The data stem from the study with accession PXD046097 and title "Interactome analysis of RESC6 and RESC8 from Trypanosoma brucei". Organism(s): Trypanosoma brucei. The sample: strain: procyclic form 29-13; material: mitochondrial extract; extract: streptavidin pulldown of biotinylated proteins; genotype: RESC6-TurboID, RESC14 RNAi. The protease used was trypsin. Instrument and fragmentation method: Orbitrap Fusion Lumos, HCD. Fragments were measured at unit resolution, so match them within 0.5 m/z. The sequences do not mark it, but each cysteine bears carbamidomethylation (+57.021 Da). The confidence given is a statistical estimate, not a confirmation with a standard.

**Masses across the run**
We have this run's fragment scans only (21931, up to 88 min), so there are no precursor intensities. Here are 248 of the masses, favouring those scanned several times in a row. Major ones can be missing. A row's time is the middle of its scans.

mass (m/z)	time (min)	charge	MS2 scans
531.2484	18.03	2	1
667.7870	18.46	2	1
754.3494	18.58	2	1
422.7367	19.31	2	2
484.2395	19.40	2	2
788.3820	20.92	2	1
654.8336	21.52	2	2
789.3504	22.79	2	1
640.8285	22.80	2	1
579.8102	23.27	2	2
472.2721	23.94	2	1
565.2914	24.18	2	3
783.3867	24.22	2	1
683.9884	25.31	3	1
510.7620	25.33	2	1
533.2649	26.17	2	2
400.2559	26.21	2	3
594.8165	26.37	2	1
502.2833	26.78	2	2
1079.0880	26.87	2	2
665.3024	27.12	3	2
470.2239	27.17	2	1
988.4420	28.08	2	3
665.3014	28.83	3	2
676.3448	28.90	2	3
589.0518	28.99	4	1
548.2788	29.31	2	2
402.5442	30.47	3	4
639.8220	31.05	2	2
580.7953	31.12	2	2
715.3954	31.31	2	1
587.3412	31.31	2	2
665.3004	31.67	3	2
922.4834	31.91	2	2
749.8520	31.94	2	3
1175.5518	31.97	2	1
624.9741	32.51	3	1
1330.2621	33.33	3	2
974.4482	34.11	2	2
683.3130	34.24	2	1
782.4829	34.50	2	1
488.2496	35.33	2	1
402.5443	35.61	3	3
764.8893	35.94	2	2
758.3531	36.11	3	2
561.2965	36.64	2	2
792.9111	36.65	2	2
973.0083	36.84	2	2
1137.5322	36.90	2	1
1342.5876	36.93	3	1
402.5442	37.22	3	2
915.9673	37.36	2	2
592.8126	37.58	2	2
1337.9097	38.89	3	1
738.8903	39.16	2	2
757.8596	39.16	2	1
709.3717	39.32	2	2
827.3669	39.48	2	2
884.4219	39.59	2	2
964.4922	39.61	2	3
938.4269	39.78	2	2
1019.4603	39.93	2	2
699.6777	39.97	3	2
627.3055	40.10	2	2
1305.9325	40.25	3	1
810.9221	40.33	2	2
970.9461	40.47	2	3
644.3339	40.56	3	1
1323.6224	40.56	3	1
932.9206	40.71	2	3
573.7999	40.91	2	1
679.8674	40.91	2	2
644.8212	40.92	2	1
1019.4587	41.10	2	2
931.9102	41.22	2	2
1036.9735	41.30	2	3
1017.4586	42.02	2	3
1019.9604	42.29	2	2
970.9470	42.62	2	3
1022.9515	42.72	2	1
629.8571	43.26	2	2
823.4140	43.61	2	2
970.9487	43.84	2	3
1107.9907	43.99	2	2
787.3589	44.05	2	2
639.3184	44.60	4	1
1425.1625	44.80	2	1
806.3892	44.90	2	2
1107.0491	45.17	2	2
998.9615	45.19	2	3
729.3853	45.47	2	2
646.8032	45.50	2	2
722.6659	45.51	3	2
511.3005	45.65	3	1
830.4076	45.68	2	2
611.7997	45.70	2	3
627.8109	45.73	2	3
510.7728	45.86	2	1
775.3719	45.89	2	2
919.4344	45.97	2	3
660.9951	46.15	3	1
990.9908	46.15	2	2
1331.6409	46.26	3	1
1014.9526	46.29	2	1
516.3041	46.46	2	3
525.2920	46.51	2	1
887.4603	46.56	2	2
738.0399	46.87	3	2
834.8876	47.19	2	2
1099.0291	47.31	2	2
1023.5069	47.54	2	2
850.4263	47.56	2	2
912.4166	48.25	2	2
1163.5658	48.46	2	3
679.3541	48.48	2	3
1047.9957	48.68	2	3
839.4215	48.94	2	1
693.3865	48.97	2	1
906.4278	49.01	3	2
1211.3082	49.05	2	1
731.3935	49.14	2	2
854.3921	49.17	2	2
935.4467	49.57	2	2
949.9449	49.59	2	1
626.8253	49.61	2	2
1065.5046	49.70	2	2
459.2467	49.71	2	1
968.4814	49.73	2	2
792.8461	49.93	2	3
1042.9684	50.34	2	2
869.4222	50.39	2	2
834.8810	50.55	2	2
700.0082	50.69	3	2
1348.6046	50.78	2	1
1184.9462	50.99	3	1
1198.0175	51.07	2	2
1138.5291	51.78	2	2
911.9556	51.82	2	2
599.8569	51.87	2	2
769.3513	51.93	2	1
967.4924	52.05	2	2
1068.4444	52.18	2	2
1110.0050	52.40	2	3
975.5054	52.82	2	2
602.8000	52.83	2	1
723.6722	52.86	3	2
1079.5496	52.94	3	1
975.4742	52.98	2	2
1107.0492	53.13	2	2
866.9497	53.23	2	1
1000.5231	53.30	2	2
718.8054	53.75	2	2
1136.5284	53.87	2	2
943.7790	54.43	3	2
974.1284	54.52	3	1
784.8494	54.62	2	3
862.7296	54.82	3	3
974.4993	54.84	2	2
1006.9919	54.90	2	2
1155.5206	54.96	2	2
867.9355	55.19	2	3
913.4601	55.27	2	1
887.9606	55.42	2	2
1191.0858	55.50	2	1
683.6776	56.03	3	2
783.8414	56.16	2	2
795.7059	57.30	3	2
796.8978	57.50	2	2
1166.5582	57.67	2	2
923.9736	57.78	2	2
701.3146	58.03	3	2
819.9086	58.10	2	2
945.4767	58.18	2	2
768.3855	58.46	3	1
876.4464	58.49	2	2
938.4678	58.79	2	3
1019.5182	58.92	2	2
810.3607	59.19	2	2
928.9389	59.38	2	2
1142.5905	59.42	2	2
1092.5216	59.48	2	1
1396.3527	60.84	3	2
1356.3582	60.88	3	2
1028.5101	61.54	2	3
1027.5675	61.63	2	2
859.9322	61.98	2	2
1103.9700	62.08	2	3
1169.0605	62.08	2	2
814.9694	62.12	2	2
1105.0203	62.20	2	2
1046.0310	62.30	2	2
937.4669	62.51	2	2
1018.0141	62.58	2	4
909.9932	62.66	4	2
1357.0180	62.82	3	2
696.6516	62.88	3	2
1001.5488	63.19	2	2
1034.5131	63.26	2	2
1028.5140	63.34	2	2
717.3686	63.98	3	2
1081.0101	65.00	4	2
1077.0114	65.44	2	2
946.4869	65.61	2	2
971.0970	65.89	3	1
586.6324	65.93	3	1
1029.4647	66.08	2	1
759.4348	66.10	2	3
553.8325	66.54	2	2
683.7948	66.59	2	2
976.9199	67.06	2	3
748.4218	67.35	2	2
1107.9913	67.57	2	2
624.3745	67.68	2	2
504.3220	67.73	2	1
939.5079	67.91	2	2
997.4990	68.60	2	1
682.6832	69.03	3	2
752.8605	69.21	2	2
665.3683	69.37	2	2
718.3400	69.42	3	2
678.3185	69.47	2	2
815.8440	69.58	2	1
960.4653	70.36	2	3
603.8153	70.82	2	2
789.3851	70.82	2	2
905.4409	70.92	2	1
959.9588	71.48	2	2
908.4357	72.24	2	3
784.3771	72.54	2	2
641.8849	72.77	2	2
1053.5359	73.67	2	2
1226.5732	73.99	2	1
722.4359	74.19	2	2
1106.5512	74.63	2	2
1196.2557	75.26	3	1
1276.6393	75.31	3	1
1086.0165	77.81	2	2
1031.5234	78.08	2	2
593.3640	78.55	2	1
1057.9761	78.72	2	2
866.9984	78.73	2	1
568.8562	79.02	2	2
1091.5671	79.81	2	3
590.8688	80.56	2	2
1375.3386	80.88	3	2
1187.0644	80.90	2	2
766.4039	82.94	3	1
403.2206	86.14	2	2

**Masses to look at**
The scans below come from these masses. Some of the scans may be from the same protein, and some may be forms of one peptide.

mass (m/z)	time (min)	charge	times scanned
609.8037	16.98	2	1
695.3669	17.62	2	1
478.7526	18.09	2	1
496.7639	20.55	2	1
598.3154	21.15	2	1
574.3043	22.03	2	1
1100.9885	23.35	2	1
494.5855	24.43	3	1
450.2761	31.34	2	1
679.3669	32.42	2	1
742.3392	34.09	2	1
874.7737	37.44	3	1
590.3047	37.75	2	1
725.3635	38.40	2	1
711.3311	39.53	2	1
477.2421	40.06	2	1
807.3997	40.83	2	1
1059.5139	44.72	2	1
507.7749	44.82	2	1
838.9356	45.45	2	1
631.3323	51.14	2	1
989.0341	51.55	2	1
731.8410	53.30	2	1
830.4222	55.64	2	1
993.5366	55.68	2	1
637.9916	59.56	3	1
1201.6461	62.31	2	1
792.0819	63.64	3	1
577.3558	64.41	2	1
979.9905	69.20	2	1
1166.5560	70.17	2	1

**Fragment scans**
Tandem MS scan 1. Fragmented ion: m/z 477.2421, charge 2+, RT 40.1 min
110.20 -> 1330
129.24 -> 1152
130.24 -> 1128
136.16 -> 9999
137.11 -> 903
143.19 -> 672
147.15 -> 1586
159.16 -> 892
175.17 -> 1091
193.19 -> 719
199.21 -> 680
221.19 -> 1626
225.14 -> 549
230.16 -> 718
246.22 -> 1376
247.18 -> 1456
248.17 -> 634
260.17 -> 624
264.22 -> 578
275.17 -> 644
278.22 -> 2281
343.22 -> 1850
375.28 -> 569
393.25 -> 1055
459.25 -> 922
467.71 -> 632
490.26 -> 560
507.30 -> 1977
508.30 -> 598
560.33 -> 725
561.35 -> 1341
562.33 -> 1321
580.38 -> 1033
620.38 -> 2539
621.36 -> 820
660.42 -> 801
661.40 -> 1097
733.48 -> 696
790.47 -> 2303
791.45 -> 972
Best candidate: YGIINDMK - 99%
What each peak is: y5 620.38 | y7 790.47 | y2 278.22 | y4 507.30 | b2 221.19 | y1 147.15 | b5 561.35 | y1-H2O 129.24 | y3 393.25 | y7 isotope 791.45 | y5 isotope 621.36 | a2 193.19 | y6 733.48 | y2-H2O 260.17 | y4 isotope 508.30 | y3-H2O 375.28 | y4-NH3 490.26

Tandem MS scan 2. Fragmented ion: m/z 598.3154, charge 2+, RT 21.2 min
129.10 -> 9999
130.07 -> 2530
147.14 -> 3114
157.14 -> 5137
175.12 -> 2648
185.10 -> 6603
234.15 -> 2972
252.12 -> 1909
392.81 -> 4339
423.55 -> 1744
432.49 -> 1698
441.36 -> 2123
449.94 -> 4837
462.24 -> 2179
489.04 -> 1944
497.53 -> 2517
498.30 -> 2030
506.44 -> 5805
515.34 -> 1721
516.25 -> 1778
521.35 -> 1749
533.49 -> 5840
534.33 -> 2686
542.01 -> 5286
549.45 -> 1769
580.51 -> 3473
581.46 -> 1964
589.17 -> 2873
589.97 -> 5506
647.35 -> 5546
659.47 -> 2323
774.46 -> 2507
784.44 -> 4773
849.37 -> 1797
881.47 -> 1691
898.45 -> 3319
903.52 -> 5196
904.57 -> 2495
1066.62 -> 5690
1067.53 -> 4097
Best candidate: LALNHNANNSK - 99%
What each peak is: y1-H2O 129.10 | b2 185.10 | y5 533.49 | y9^2+ 506.44 | y6 647.35 | y10^2+ 542.01 | a2 157.14 | y8^2+ 449.94 | y7 784.44 | y7^2+ 392.81 | y8 898.45 | y1 147.14 | y2 234.15 | precursor-H2O^2+ 589.17 | y5 isotope 534.33 | y4 462.24 | y5-NH3 516.25 | b5 549.45 | a5 521.35 | y5-H2O 515.34 | y8-NH3 881.47

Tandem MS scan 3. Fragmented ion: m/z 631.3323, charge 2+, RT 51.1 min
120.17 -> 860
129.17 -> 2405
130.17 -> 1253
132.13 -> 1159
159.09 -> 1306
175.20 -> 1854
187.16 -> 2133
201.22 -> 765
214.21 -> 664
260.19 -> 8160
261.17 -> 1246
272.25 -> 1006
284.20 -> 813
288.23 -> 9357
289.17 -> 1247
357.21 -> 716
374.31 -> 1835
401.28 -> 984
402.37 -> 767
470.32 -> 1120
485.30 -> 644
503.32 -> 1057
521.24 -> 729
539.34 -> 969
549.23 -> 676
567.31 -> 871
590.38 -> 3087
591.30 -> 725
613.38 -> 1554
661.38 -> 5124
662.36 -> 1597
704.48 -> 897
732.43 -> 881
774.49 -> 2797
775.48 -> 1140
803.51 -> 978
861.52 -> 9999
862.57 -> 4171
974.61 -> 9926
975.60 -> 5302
Best candidate: TWLSLASEGAAR - 99%
What each peak is: y9 861.52 | y10 974.61 | b2 288.23 | a2 260.19 | y10 isotope 975.60 | y7 661.38 | y9 isotope 862.57 | y6 590.38 | y8 774.49 | y1 175.20 | y4 374.31 | y7 isotope 662.36 | imm W 159.09 | y8 isotope 775.48 | b4-H2O 470.32 | y5 503.32 | b3 401.28 | y6 isotope 591.30 | y4-NH3 357.21 | y5-H2O 485.30

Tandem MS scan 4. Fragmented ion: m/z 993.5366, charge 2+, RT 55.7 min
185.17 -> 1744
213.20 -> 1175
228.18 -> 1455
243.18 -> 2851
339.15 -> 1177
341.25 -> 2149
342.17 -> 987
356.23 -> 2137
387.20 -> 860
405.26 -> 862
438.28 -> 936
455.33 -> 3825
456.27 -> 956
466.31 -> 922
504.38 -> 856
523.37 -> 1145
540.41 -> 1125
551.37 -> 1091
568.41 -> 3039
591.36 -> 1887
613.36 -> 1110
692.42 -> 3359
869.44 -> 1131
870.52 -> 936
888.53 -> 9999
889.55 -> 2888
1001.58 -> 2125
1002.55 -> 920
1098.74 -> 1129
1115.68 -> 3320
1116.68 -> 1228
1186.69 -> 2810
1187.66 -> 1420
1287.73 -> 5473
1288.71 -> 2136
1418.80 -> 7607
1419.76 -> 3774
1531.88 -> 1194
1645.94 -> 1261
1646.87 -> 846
Best candidate: LVQNIMTANLPVTSVEEK - 99%
What each peak is: y8 888.53 | y13 1418.80 | y12 1287.73 | b4 455.33 | y13 isotope 1419.76 | y6 692.42 | y10 1115.68 | b5 568.41 | y8 isotope 889.55 | y11 1186.69 | b3 341.25 | y12 isotope 1288.71 | y9 1001.58 | y5 591.36 | a2 185.17 | y11 isotope 1187.66 | y15 1645.94 | y10 isotope 1116.68 | y14 1531.88 | b2 213.20 | b10 1098.74 | a5 540.41 | b5-NH3 551.37 | b4 isotope 456.27 | b4-NH3 438.28 | y9 isotope 1002.55 | y3 405.26 | y3-H2O 387.20 | y4 504.38 | y15 isotope 1646.87

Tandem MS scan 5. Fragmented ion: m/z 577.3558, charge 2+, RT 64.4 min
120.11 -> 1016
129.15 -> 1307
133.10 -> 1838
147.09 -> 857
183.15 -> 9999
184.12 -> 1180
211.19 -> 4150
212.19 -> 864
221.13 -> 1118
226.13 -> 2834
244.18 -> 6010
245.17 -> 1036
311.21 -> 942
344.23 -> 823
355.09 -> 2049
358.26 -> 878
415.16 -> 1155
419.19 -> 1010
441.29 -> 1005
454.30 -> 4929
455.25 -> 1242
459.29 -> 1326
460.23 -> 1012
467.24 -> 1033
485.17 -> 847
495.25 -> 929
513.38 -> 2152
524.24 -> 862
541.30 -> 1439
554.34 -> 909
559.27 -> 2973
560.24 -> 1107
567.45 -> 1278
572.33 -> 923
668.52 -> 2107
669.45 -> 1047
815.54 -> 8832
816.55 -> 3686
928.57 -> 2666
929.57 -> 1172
Best candidate: GAPIFTLPLPK - 99%
What each peak is: y7 815.54 | y2 244.18 | y4 454.30 | y7 isotope 816.55 | b3 226.13 | y8 928.57 | y9^2+ 513.38 | y6 668.52 | b2 or y1-H2O 129.15 | y5 567.45 | y4 isotope 455.25 | y8 isotope 929.57 | y6 isotope 669.45 | imm F 120.11 | a4 311.21 | y1 147.09

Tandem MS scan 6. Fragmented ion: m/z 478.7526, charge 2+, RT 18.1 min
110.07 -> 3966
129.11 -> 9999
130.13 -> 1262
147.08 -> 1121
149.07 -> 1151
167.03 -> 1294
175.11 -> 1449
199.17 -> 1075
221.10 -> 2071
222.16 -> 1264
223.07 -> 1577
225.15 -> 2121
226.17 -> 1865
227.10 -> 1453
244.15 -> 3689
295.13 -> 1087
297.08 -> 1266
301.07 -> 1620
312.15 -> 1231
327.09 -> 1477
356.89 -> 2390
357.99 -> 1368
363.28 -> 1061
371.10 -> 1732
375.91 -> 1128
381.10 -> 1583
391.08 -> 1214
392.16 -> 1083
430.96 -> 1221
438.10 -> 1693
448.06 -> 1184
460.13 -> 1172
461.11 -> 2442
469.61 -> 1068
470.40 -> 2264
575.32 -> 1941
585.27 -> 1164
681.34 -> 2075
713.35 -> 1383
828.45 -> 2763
Best candidate: KFNADHPK - 99%
What each peak is: y1-H2O 129.11 | imm H 110.07 | y2 244.15 | y7 828.45 | b4 461.11 | y6 681.34 | y3 381.10 | b6 713.35 | y1 147.08 | precursor-H2O^2+ 469.61 | y3-H2O 363.28

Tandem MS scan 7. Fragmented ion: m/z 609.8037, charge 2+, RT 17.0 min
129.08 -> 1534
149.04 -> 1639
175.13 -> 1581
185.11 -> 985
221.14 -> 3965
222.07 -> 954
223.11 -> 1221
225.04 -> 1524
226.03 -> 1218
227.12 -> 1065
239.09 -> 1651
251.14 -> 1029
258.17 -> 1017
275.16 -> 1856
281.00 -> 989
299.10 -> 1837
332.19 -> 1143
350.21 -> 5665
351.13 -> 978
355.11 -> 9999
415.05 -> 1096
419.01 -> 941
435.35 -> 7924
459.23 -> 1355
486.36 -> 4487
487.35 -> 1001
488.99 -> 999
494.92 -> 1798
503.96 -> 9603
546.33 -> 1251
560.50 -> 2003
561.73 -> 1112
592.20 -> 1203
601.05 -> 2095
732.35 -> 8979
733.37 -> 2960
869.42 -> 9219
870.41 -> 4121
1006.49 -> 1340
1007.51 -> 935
Best candidate: VLHHGENAGER - 99%
What each peak is: y9^2+ 503.96 | y8 869.42 | y7 732.35 | y8^2+ 435.35 | b3 350.21 | y8 isotope 870.41 | y7 isotope 733.37 | precursor-H2O^2+ 601.05 | y10^2+ 560.50 | y9-H2O^2+ 494.92 | y1 175.13 | a4 459.23 | y9 1006.49 | y5 546.33 | b3-H2O 332.19 | b4 487.35 | a2 185.11 | b3 isotope 351.13 | y9 isotope 1007.51

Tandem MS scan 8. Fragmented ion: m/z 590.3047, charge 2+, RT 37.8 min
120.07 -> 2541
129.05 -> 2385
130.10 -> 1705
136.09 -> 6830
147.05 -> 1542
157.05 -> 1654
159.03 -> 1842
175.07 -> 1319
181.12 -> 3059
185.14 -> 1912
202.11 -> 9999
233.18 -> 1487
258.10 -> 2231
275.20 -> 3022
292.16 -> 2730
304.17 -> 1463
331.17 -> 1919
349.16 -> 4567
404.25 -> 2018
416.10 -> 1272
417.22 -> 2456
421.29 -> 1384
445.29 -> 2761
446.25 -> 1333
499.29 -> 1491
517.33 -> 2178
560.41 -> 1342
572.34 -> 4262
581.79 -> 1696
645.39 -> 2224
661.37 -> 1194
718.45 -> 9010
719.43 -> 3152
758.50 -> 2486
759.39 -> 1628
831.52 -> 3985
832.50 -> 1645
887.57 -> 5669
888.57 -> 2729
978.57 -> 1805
Best candidate: YEELQITAGR - 85%
What each peak is: y8 887.57 | b2-H2O 275.20 | y8 isotope 888.57 | y7 758.50 | y6 645.39 | y5 517.33 | y4 404.25 | y1-H2O 157.05 | y5-H2O 499.29 | y1 175.07

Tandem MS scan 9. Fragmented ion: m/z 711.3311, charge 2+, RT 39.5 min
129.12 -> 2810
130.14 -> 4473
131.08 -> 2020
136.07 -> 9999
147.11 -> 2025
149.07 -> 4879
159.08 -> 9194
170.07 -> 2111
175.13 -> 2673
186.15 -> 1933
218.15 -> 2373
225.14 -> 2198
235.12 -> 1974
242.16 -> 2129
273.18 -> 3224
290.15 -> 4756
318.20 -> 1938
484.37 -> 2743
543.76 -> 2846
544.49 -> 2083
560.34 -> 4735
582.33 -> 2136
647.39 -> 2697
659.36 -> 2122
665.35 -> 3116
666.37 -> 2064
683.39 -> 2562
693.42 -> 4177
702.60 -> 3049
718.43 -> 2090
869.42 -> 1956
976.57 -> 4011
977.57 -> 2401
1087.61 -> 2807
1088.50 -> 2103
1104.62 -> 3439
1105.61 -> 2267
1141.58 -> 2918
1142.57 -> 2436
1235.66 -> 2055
Best candidate: WMQEESFHSLK - 99%
What each peak is: a2 290.15 | y1-NH3 130.14 | y8 976.57 | y9 1104.62 | precursor-H2O^2+ 702.60 | y1-H2O 129.12 | y9-NH3 1087.61 | y4 484.37 | y8 isotope 977.57 | y9 isotope 1105.61 | y2-H2O 242.16 | y9-NH3 isotope 1088.50 | y6 718.43 | y10 1235.66 | y1 147.11 | b2 318.20

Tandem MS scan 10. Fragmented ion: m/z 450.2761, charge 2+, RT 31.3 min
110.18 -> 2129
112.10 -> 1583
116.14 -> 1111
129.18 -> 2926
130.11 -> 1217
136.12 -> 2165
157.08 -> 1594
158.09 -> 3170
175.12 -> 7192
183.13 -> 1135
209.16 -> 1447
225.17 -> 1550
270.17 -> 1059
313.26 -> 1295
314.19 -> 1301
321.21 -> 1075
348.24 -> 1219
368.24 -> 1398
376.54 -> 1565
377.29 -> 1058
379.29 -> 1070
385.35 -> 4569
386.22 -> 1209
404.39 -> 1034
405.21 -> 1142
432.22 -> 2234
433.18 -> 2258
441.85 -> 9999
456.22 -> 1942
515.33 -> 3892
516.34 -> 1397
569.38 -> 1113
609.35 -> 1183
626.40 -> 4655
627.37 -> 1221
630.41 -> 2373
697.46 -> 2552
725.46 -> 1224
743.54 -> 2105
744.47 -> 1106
Best candidate: RLDALGVR - 99%
What each peak is: y1 175.12 | b6 626.40 | b3 385.35 | y5 515.33 | y1-NH3 158.09 | a1 129.18 | a7 697.46 | y6 630.41 | y7 743.54 | b4 456.22 | b3-NH3 368.24 | y5 isotope 516.34 | y3-NH3 314.19 | y3-H2O 313.26 | b7 725.46 | b6 isotope 627.37 | b3 isotope 386.22 | b6-NH3 609.35 | b5 569.38 | y7 isotope 744.47 | b2 270.17

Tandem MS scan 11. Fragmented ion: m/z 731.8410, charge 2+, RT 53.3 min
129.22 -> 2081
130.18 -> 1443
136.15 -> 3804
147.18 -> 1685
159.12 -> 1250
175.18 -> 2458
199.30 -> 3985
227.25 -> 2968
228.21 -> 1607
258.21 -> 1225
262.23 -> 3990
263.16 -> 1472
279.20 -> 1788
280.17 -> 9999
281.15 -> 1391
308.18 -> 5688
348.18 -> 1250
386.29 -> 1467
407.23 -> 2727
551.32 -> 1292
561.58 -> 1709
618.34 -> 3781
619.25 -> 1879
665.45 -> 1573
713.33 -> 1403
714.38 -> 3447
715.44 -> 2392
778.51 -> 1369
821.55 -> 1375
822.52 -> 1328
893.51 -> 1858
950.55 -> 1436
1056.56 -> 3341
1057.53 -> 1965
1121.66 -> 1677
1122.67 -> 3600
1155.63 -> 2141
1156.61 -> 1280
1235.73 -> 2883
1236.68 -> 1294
Best candidate: CFVYDINFEQK - 99%
What each peak is: a2 280.17 | b2 308.18 | imm Y 136.15 | y8 1056.56 | b3 407.23 | y9 1155.63 | y1-H2O 129.22 | y8 isotope 1057.53 | y7 893.51 | y1 147.18 | y5 665.45 | y3-H2O 386.29 | y6 778.51 | y4 551.32 | y9 isotope 1156.61 | y2-NH3 258.21

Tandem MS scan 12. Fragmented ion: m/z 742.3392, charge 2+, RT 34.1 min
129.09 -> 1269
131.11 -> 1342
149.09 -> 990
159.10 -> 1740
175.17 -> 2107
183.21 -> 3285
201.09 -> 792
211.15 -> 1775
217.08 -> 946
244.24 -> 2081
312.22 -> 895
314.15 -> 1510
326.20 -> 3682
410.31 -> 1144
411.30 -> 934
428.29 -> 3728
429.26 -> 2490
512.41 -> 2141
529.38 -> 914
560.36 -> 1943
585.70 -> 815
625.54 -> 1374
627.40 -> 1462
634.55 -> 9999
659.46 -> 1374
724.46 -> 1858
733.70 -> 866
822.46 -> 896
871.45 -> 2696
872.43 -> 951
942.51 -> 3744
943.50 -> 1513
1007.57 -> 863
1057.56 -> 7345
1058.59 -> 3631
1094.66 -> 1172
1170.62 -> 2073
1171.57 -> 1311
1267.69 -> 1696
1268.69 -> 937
Best candidate: TDPLDAEDDSLHR - 99%
What each peak is: y11^2+ 634.55 | y9 1057.56 | y8 942.51 | y9 isotope 1058.59 | y7 871.45 | y4 512.41 | y1 175.17 | y10 1170.62 | b7-H2O or y6-H2O 724.46 | y11 1267.69 | y8 isotope 943.50 | b3 314.15 | y5 627.40 | y11-H2O^2+ 625.54 | y10 isotope 1171.57 | b4-NH3 410.31 | y7 isotope 872.43 | b2 217.08 | y11 isotope 1268.69 | y9^2+ 529.38 | y2 312.22 | precursor-H2O^2+ 733.70

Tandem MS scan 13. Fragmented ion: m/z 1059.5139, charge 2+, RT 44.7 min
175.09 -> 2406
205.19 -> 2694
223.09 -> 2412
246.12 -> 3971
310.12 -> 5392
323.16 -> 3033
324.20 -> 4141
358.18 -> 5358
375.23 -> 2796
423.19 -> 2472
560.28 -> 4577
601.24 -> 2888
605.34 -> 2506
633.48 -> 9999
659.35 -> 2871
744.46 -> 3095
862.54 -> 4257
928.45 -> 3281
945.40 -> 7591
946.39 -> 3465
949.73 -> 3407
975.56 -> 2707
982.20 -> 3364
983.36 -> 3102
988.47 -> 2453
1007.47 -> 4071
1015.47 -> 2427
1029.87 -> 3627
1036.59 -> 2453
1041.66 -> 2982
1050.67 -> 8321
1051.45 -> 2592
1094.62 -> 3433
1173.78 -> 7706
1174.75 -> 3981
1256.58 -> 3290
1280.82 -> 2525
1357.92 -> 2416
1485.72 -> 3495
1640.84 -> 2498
Best candidate: YGHNENDDPTITQPLLYK - 99%
What each peak is: y5 633.48 | precursor-H2O^2+ 1050.67 | y10 1173.78 | b8 945.40 | y2 310.12 | b3 358.18 | y7 862.54 | y10 isotope 1174.75 | b13 1485.72 | b8 isotope 946.39 | y16^2+ 949.73 | b11 1256.58 | b8-NH3 928.45 | y6-NH3 744.46 | b5 601.24 | y8 975.56 | y3 423.19

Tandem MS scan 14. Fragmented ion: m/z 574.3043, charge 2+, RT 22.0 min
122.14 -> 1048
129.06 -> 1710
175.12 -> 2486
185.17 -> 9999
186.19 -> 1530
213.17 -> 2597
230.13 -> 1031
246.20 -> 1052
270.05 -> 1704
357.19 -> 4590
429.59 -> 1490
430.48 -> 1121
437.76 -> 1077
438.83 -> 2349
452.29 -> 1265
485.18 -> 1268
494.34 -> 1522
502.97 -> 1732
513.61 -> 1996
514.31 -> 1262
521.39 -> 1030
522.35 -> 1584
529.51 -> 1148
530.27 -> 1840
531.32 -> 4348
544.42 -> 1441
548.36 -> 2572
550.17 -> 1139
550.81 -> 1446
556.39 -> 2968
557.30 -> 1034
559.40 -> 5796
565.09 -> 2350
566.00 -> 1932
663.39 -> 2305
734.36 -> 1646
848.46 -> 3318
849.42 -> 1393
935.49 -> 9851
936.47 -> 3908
Best candidate: VISNADGGSVTK - 90%
What each peak is: a2 185.17 | y10 935.49 | y6-NH3 531.32 | y10 isotope 936.47 | y9 848.46 | b2 213.17 | y6 548.36 | y7 663.39 | y1-H2O 129.06 | y8 734.36 | y9 isotope 849.42 | b5 485.18

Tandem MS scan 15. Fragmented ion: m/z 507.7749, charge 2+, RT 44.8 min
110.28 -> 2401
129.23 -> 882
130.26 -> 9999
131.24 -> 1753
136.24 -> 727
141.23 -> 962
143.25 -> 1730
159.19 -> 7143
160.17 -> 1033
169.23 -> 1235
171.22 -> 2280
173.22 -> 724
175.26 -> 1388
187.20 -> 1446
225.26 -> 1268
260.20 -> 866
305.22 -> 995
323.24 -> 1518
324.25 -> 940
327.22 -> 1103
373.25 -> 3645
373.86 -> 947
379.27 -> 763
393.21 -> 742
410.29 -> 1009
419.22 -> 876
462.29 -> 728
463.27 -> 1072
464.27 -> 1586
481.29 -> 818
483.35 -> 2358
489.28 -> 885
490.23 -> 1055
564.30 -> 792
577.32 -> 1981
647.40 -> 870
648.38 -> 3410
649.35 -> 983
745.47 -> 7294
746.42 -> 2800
Best candidate: GLVPALCER - 99%
What each peak is: y6 745.47 | y6^2+ 373.25 | y5 648.38 | y6 isotope 746.42 | b2 171.22 | y4 577.32 | a2 143.25 | y3 464.27 | y1 175.26 | y5 isotope 649.35

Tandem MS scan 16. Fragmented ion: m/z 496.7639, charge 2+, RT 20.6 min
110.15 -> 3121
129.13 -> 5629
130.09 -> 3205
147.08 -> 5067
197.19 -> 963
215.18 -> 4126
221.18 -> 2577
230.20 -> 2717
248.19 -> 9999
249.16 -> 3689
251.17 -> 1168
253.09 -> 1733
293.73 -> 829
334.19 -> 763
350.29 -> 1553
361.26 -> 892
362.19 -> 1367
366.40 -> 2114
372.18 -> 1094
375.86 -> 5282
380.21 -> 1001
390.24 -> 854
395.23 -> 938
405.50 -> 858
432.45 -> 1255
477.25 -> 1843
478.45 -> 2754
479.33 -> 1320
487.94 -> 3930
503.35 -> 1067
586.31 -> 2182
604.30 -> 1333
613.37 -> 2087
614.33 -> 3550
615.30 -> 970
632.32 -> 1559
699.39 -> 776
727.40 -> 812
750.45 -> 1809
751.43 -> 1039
Best candidate: ELHDHLTK - 99%
What each peak is: y2 248.19 | y1-H2O 129.13 | y6^2+ 375.86 | y1 147.08 | a2 215.18 | precursor-H2O^2+ 487.94 | b5-H2O 614.33 | imm H 110.15 | y2-H2O 230.20 | y5 613.37 | b4-H2O 477.25 | y6 750.45 | b5 632.32 | b3-H2O 362.19 | a5 604.30 | y7^2+ 432.45 | y6 isotope 751.43 | b3 380.21 | b5-H2O isotope 615.30 | y3 361.26 | b6-H2O 727.40

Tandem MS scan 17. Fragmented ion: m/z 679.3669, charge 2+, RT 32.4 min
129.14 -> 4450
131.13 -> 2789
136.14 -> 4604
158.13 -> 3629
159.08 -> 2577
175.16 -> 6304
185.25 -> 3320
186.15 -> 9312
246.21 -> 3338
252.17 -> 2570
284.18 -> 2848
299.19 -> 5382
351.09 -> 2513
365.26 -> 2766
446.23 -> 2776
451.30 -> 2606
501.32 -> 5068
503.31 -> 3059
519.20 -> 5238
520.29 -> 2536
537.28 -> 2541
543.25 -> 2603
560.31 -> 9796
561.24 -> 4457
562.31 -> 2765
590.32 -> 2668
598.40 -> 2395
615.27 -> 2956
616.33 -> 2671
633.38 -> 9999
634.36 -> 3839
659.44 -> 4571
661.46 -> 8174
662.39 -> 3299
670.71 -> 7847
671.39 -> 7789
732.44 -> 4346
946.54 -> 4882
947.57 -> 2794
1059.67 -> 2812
Best candidate: ANLLSDAHNFKK - 75%
What each peak is: b2 186.15 | precursor-H2O^2+ 670.71 | b3 299.19 | y8 946.54 | y1-H2O 129.14 | a2 158.13 | y9 1059.67 | y8 isotope 947.57

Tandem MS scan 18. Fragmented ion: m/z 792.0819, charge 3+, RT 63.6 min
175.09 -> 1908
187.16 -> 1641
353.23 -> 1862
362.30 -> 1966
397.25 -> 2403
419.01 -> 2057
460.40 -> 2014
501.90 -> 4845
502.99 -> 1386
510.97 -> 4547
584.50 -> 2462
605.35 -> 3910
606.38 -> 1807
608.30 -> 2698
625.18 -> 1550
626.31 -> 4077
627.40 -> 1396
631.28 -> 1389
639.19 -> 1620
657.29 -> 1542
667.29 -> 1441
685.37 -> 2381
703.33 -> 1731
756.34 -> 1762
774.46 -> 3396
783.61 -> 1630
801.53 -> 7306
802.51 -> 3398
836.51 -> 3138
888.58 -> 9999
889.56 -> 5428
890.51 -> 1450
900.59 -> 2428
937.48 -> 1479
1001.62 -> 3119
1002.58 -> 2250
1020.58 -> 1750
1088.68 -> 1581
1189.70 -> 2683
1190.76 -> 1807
Best candidate: HCAGLSPITTFSTISPVPGYLR - 90%
What each peak is: y8 888.58 | y7 801.53 | y8 isotope 889.56 | b6 626.31 | y5 605.35 | y7 isotope 802.51 | y9 1001.62 | b6-H2O 608.30 | y11 1189.70 | b11-H2O^2+ 584.50 | y9 isotope 1002.58 | b8^2+ 419.01 | b7^2+ 362.30 | y1 175.09 | y5 isotope 606.38 | y11 isotope 1190.76 | b10-H2O 1020.58 | b9 937.48 | b6 isotope 627.40

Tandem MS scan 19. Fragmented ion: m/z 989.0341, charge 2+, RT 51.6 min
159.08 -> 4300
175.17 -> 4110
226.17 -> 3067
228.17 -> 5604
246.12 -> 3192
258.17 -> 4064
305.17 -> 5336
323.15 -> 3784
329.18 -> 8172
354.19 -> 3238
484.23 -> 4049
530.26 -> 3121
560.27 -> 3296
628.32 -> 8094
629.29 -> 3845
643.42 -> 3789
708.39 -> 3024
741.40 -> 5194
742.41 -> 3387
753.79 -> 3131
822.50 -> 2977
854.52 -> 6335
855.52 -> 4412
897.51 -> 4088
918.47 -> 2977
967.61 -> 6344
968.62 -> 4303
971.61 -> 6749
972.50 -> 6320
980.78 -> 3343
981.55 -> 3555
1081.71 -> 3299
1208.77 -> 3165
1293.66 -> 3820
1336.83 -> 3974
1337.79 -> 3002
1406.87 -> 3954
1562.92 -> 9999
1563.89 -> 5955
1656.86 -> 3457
Best candidate: SAEQPQQQLLLLGNGAPGR - 99%
What each peak is: y3 329.18 | y7 628.32 | y10 967.61 | y9 854.52 | y8 741.40 | y9 isotope 855.52 | y10 isotope 968.62 | b2 159.08 | y1 175.17 | b8 897.51 | y10^2+ 484.23 | y13 1336.83 | b13 1406.87 | y7 isotope 629.29 | y12 1208.77 | y13 isotope 1337.79

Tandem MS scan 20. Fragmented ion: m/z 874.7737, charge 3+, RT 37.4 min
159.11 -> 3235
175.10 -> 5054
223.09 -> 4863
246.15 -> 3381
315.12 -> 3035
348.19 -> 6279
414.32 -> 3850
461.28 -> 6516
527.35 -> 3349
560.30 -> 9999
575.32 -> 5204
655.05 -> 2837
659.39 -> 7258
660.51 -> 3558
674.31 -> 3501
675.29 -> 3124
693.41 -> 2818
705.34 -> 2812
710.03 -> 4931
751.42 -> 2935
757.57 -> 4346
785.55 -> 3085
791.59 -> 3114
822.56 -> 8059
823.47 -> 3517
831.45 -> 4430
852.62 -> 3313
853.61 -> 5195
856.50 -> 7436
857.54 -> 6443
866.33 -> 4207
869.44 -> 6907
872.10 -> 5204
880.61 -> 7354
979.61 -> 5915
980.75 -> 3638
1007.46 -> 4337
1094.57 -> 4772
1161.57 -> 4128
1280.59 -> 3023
Best candidate: IRDGLPVEVPQEKEDEQTNVNGR - 90%
What each peak is: y14^2+ 822.56 | b8 880.61 | b9 979.61 | y15^2+ 872.10 | b15^2+ 853.61 | y1 175.10 | y12^2+ 710.03 | y10 1161.57 | b9 isotope 980.75 | b7 751.42 | b17^3+ 655.05

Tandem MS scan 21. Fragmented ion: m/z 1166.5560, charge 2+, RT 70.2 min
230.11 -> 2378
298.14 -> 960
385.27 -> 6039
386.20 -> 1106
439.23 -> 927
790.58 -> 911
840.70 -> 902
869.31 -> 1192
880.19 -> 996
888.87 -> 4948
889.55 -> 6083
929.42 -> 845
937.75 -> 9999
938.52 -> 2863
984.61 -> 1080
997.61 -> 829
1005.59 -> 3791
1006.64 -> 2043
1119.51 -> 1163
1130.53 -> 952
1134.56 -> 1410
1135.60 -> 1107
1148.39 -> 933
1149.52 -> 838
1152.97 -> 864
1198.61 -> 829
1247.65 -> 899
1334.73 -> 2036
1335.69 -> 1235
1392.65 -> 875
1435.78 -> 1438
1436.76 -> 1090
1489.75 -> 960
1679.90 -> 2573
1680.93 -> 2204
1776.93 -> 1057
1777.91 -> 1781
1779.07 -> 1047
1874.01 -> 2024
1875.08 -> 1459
Best candidate: DNIDPPPFTSIEPNMYDPLR isolated at M+1 - 99%
What each peak is: y16^2+ 937.75 | y3 385.27 | y15^2+ 888.87 | y8 1005.59 | y14 1679.90 | b2 230.11 | y14 isotope 1680.93 | y8 isotope 1006.64 | y11 1334.73 | y16 1874.01 | y16 isotope 1875.08 | y12 1435.78 | y9 1134.56 | y11 isotope 1335.69 | y9 isotope 1135.60 | y3 isotope 386.20 | y12 isotope 1436.76 | y15 1776.93 | y15-H2O^2+ 880.19 | y14^2+ 840.70 | y10 1247.65 | b9 997.61

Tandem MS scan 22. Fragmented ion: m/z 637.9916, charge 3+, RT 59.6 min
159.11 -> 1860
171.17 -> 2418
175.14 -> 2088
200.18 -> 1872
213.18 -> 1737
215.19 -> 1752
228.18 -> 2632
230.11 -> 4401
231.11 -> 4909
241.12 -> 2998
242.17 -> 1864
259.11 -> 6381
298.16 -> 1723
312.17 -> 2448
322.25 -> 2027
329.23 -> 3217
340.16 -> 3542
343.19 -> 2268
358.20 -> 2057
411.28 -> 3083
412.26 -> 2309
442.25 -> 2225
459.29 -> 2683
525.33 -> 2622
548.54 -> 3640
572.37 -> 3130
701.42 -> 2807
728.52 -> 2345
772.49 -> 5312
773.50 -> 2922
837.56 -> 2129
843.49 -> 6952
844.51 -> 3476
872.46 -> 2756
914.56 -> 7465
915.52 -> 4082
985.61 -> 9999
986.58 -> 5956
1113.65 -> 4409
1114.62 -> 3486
Best candidate: EEVVDNLQAAAAELHFR - 99%
What each peak is: y9 985.61 | y8 914.56 | y7 843.49 | b2 259.11 | y9 isotope 986.58 | y6 772.49 | a2 231.11 | y10 1113.65 | y3^2+ 230.11 | y8 isotope 915.52 | b3-H2O 340.16 | y10 isotope 1114.62 | y7 isotope 844.51 | y9^3+ 329.23 | y4 572.37 | b2-H2O 241.12 | y6 isotope 773.50 | y5 701.42 | y3 459.29 | y13^2+ 728.52 | y3-NH3 442.25 | y1 175.14 | b3 358.20 | y2 322.25

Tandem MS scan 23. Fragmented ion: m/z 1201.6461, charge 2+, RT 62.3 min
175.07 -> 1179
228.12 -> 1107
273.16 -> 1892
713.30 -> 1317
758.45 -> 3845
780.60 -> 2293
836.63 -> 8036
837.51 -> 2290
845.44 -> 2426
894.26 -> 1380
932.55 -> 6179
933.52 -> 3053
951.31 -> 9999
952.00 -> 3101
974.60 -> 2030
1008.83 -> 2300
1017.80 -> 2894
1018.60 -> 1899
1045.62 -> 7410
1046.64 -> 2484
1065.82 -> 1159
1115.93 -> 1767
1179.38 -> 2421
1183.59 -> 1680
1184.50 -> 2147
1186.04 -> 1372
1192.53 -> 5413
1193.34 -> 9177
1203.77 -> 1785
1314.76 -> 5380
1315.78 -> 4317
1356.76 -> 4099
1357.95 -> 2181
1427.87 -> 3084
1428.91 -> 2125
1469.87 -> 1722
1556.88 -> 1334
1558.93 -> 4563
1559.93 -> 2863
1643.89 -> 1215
Best candidate: no peptide assigned

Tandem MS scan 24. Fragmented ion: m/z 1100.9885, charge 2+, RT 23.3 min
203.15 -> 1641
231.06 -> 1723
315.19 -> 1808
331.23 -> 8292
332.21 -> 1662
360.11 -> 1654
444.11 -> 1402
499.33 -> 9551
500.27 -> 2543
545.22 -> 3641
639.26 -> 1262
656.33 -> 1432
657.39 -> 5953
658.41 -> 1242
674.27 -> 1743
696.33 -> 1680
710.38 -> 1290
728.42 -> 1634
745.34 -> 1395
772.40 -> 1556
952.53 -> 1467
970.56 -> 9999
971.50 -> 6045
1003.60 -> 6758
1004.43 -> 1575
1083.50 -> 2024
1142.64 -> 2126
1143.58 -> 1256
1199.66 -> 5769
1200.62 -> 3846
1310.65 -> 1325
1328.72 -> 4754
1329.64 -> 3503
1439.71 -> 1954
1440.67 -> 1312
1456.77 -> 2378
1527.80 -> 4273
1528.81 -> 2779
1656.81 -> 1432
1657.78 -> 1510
Best candidate: TEENAEAQEGGDPTDGTPAPSK - 90%
What each peak is: y10 970.56 | y5 499.33 | y3 331.23 | y10 isotope 971.50 | y7 657.39 | y13 1199.66 | y14 1328.72 | y16 1527.80 | y13 isotope 1200.62 | b5 545.22 | y14 isotope 1329.64 | y16 isotope 1528.81 | y5 isotope 500.27 | y15 1456.77 | y12 1142.64 | y15-NH3 1439.71 | b6 674.27 | b2 231.06 | b3 360.11 | a2 203.15 | b7-NH3 728.42 | y8 772.40 | y17 isotope 1657.78 | y10-H2O 952.53 | b6-H2O 656.33 | y17 1656.81 | b7 745.34 | b13-H2O or y14-H2O 1310.65 | y15-NH3 isotope 1440.67 | y7-H2O 639.26 | y12 isotope 1143.58 | y7 isotope 658.41

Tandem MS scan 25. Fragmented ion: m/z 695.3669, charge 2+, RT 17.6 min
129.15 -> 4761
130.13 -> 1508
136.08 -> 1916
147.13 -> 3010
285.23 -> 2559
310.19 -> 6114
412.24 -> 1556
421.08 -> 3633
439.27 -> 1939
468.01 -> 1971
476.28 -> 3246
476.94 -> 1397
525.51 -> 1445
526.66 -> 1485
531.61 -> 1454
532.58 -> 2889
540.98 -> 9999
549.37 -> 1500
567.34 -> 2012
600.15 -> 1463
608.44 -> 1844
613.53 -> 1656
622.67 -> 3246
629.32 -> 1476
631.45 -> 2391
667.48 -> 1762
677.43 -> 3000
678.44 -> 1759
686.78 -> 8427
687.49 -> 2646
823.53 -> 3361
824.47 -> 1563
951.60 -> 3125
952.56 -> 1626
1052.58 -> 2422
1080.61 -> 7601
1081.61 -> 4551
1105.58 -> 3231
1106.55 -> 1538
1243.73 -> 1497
Best candidate: RKPGANAQQEYK - 99%
What each peak is: b10^2+ 540.98 | precursor-H2O^2+ 686.78 | b10 1080.61 | y2 310.19 | a1 129.15 | b10 isotope 1081.61 | b8 823.53 | y8^2+ or b9^2+ 476.28 | y10 1105.58 | y8 or b9 951.60 | y1 147.13 | b7-H2O 677.43 | b2 285.23 | a10 1052.58 | y4 567.34 | y3 or b4 439.27 | imm Y 136.08 | y11-H2O^2+ 608.44 | a7 667.48 | b8 isotope 824.47 | b8^2+ 412.24 | y10 isotope 1106.55 | y4-H2O 549.37 | b11 1243.73

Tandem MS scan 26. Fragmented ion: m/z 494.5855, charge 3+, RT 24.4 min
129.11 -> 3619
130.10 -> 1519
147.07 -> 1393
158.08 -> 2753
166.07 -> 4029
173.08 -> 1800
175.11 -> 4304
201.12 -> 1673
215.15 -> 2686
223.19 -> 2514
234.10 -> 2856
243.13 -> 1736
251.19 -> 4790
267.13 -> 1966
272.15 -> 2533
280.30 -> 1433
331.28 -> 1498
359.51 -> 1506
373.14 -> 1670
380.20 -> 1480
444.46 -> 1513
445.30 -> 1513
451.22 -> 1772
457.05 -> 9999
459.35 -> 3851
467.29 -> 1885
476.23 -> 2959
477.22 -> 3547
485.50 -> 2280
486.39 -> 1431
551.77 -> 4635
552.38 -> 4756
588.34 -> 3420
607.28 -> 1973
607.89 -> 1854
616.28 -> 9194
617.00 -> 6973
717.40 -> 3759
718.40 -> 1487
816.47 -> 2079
Best candidate: LHELAAEEEERR - 99%
What each peak is: y11^3+ 457.05 | y10^2+ 616.28 | b2 251.19 | y9^2+ 551.77 | y1 175.11 | y2^2+ 166.07 | y1-NH3 158.08 | a2 223.19 | y2 331.28 | b3 380.20

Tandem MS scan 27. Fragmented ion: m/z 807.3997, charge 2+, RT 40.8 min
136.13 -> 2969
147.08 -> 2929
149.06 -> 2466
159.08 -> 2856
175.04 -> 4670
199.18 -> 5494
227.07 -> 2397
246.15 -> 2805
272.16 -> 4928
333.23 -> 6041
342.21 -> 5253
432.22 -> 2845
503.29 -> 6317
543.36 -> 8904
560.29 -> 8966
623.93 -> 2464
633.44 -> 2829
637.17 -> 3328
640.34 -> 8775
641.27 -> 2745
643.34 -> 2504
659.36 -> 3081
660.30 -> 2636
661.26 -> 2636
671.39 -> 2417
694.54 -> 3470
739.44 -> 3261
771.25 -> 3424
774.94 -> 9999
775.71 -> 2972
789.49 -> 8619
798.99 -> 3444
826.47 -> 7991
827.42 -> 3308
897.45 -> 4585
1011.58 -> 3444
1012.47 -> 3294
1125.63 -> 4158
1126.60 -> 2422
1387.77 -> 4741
Best candidate: LLDFNNASVHACPR - 99%
What each peak is: y5 640.34 | y7 826.47 | y4 503.29 | a2 199.18 | b3 342.21 | y2 272.16 | y12 1387.77 | y1 175.04 | y8 897.45 | y10 1125.63 | y12^2+ 694.54 | y9 1011.58 | y11^2+ 637.17 | y7 isotope 827.42 | y6 739.44 | y3 432.22 | y5 isotope 641.27 | y10 isotope 1126.60 | b2 227.07

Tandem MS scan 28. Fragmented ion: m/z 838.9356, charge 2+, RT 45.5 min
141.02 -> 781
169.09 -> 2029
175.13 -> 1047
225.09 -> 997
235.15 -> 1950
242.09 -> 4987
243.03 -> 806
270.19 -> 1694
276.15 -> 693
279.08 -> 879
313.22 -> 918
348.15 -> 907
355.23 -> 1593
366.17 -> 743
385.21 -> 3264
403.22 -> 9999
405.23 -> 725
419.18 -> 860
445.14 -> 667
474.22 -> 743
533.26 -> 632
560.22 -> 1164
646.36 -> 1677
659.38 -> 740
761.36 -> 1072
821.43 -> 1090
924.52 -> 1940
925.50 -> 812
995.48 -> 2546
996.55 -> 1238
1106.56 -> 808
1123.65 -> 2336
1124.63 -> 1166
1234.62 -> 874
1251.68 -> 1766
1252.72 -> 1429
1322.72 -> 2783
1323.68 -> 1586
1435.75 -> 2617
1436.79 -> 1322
Best candidate: LQLAQQAYDIQETR - 99%
What each peak is: b2 242.09 | y11 1322.72 | y12 1435.75 | y8 995.48 | y9 1123.65 | y7 924.52 | y10 1251.68 | y5 646.36 | b3 355.23 | y11 isotope 1323.68 | y10 isotope 1252.72 | y12 isotope 1436.79 | y8 isotope 996.55 | y9 isotope 1124.63 | y6 761.36 | y1 175.13 | b2-NH3 225.09 | y10-NH3 1234.62 | y7 isotope 925.50 | y9-NH3 1106.56 | y3 405.23 | y2 276.15 | y4 533.26

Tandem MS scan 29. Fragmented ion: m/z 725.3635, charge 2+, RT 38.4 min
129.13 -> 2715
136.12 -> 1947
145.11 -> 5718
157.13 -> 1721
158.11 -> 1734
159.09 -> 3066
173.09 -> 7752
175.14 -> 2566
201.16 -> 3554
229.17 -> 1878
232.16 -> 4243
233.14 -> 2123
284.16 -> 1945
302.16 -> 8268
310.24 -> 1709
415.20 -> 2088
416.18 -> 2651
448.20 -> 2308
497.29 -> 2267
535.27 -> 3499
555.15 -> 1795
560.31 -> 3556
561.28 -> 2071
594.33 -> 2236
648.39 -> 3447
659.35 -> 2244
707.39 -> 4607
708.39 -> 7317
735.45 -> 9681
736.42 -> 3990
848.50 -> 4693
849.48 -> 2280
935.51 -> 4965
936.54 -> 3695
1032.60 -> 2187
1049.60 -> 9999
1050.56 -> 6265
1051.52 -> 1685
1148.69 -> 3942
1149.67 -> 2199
Best candidate: TAEVNSLSLSTDGR - 99%
What each peak is: y10 1049.60 | y7 735.45 | b3 302.16 | b2 173.09 | y10 isotope 1050.56 | a2 145.11 | y9 935.51 | y8 848.50 | y2 232.16 | y7 isotope 736.42 | y11 1148.69 | y9 isotope 936.54 | y5 535.27 | y6 648.39 | y1 175.14 | y4 448.20 | y8 isotope 849.48 | b5-H2O 497.29 | y11 isotope 1149.67 | y10-NH3 1032.60 | b3-H2O 284.16 | y1-NH3 158.11 | y1-H2O 157.13

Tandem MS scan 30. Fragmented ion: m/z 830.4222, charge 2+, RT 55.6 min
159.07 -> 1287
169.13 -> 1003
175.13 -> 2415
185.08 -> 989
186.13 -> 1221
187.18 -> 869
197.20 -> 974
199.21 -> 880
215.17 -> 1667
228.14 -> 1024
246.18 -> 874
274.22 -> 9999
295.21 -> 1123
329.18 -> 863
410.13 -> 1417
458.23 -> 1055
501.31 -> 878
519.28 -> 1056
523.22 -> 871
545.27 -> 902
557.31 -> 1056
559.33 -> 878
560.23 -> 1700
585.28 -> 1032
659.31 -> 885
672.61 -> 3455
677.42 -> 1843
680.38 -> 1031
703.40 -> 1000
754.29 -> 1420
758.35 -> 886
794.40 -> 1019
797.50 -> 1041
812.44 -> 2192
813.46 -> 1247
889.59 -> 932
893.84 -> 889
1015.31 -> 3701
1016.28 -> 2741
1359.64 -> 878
Best candidate: none found

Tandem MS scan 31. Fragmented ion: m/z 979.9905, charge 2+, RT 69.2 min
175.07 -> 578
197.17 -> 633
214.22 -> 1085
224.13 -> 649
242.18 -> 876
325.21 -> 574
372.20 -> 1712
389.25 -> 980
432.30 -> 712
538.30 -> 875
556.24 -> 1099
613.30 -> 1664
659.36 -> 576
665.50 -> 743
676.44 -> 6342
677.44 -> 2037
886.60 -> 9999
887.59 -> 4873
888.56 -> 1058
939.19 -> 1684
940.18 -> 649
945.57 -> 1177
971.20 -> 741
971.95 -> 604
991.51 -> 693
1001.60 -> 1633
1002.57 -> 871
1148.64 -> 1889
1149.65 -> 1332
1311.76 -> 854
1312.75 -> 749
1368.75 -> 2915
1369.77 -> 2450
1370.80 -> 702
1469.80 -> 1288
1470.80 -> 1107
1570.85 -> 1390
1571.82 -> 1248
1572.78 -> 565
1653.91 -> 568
Best candidate: QLM(ox)TTGYFDPIPFGSLR - 99%
What each peak is: y8 886.60 | y6 676.44 | y8 isotope 887.59 | y12 1368.75 | y12 isotope 1369.77 | y6 isotope 677.44 | y10 1148.64 | b3-NH3 372.20 | y9 1001.60 | y14 1570.85 | y10 isotope 1149.65 | y13 1469.80 | y14 isotope 1571.82 | y13 isotope 1470.80 | a2 214.22 | b3 389.25 | b2 242.18 | y9 isotope 1002.57 | y11 1311.76 | y11 isotope 1312.75 | precursor-H2O^2+ 971.20 | y4 432.30 | b2-H2O 224.13 | y1 175.07 | y6-NH3 659.36 | b15-H2O 1653.91

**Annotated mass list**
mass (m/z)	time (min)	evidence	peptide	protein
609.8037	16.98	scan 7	VLHHGENAGER	Uncharacterized protein (Q387Q6)
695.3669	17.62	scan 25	RKPGANAQQEYK	Kinesin-like protein, putative (Q383K3)
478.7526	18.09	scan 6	KFNADHPK	Tb04.2L9.400
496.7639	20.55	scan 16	ELHDHLTK	oxoglutarate dehydrogenase (succinyl-transferring) (Q383T1)
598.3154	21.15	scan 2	LALNHNANNSK	Trypanosoma Tc-38 (p38) protein domain-containing protein (Q38BH8)
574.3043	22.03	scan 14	VISNADGGSVTK	Trypanosoma Tc-38 (p38) protein domain-containing protein (Q38BH8)
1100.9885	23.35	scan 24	TEENAEAQEGGDPTDGTPAPSK	PIF5
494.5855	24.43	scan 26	LHELAAEEEERR	Tb07.28B13.750
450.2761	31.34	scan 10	RLDALGVR	NADH dehydrogenase (Q38A31)
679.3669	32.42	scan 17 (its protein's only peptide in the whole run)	ANLLSDAHNFKK (uncertain)	RNA-binding protein (Q382D5), if the peptide is right (rests on one peptide)
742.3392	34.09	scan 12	TDPLDAEDDSLHR	oxoglutarate dehydrogenase (succinyl-transferring) (Q383T1)
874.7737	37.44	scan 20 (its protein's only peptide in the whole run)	IRDGLPVEVPQEKEDEQTNVNGR	Uncharacterized protein (Q38EP6) (rests on one peptide)
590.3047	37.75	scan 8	YEELQITAGR	KRT1 of Homo sapiens (or a close relative), a contaminant
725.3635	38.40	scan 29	TAEVNSLSLSTDGR	Cilia- and flagella-associated protein 52 (Q384Q0)
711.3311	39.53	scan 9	WMQEESFHSLK	Tb07.28B13.750
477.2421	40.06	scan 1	YGIINDMK	ATPF1G
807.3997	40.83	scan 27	LLDFNNASVHACPR	PIF5
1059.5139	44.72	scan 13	YGHNENDDPTITQPLLYK	oxoglutarate dehydrogenase (succinyl-transferring) (Q383T1)
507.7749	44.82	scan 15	GLVPALCER	ELO2
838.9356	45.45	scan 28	LQLAQQAYDIQETR	Tb04.2L9.400
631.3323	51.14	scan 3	TWLSLASEGAAR	NADH dehydrogenase (Q38A31)
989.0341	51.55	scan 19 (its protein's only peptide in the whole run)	SAEQPQQQLLLLGNGAPGR	TRUD domain-containing protein (Q4GZ59) (rests on one peptide)
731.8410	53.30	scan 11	CFVYDINFEQK	NADH dehydrogenase (Q38A31)
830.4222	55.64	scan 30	unassigned	-
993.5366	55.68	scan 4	LVQNIMTANLPVTSVEEK	NADH dehydrogenase (Q38A31)
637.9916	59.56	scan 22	EEVVDNLQAAAAELHFR	Trypanosoma Tc-38 (p38) protein domain-containing protein (Q38BH8)
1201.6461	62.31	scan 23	unassigned	-
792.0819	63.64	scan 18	HCAGLSPITTFSTISPVPGYLR	Tb08.29O4.110
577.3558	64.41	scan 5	GAPIFTLPLPK	Trypanosoma Tc-38 (p38) protein domain-containing protein (Q38BH8)
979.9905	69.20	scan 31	QLM(ox)TTGYFDPIPFGSLR	Tb07.28B13.750
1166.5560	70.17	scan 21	DNIDPPPFTSIEPNMYDPLR isolated at M+1	Tb07.28B13.750

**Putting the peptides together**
- Scans 2, 5, 14 and 22: 4 peptides of Trypanosoma Tc-38 (p38) protein domain-containing protein (Tb10.70.3030, Q38BH8). These scans cover residues 69-91, 139-155 and 293-303 of its 309 residues.
- Scans 3, 4, 10 and 11: 4 peptides of NADH dehydrogenase (Tb10.6k15.0960, Q38A31). These scans cover residues 85-95, 159-176, 242-249 and 443-454 of its 491 residues.
- Scans 6 and 28: 2 peptides of Uncharacterized protein (Tb04.2L9.400, Q581V3). These scans cover residues 160-167 and 231-244 of its 398 residues.
- Scans 9, 21, 26 and 31: 4 peptides of Protein arginine methyltransferase NDUFAF7 (Tb07.28B13.750, Q57WE9). These scans cover residues 45-56, 112-128, 316-326 and 335-354 of its 510 residues.
- Scans 12, 13 and 16: 3 peptides of oxoglutarate dehydrogenase (succinyl-transferring) (Tb11.01.1740, Q383T1). These scans cover residues 135-147, 198-205 and 512-529 of its 1005 residues.
- Scans 24 and 27: 2 peptides of ATP-dependent DNA helicase PIF5 (PIF5, Q580X6). These scans cover residues 400-421 and 874-887 of its 928 residues.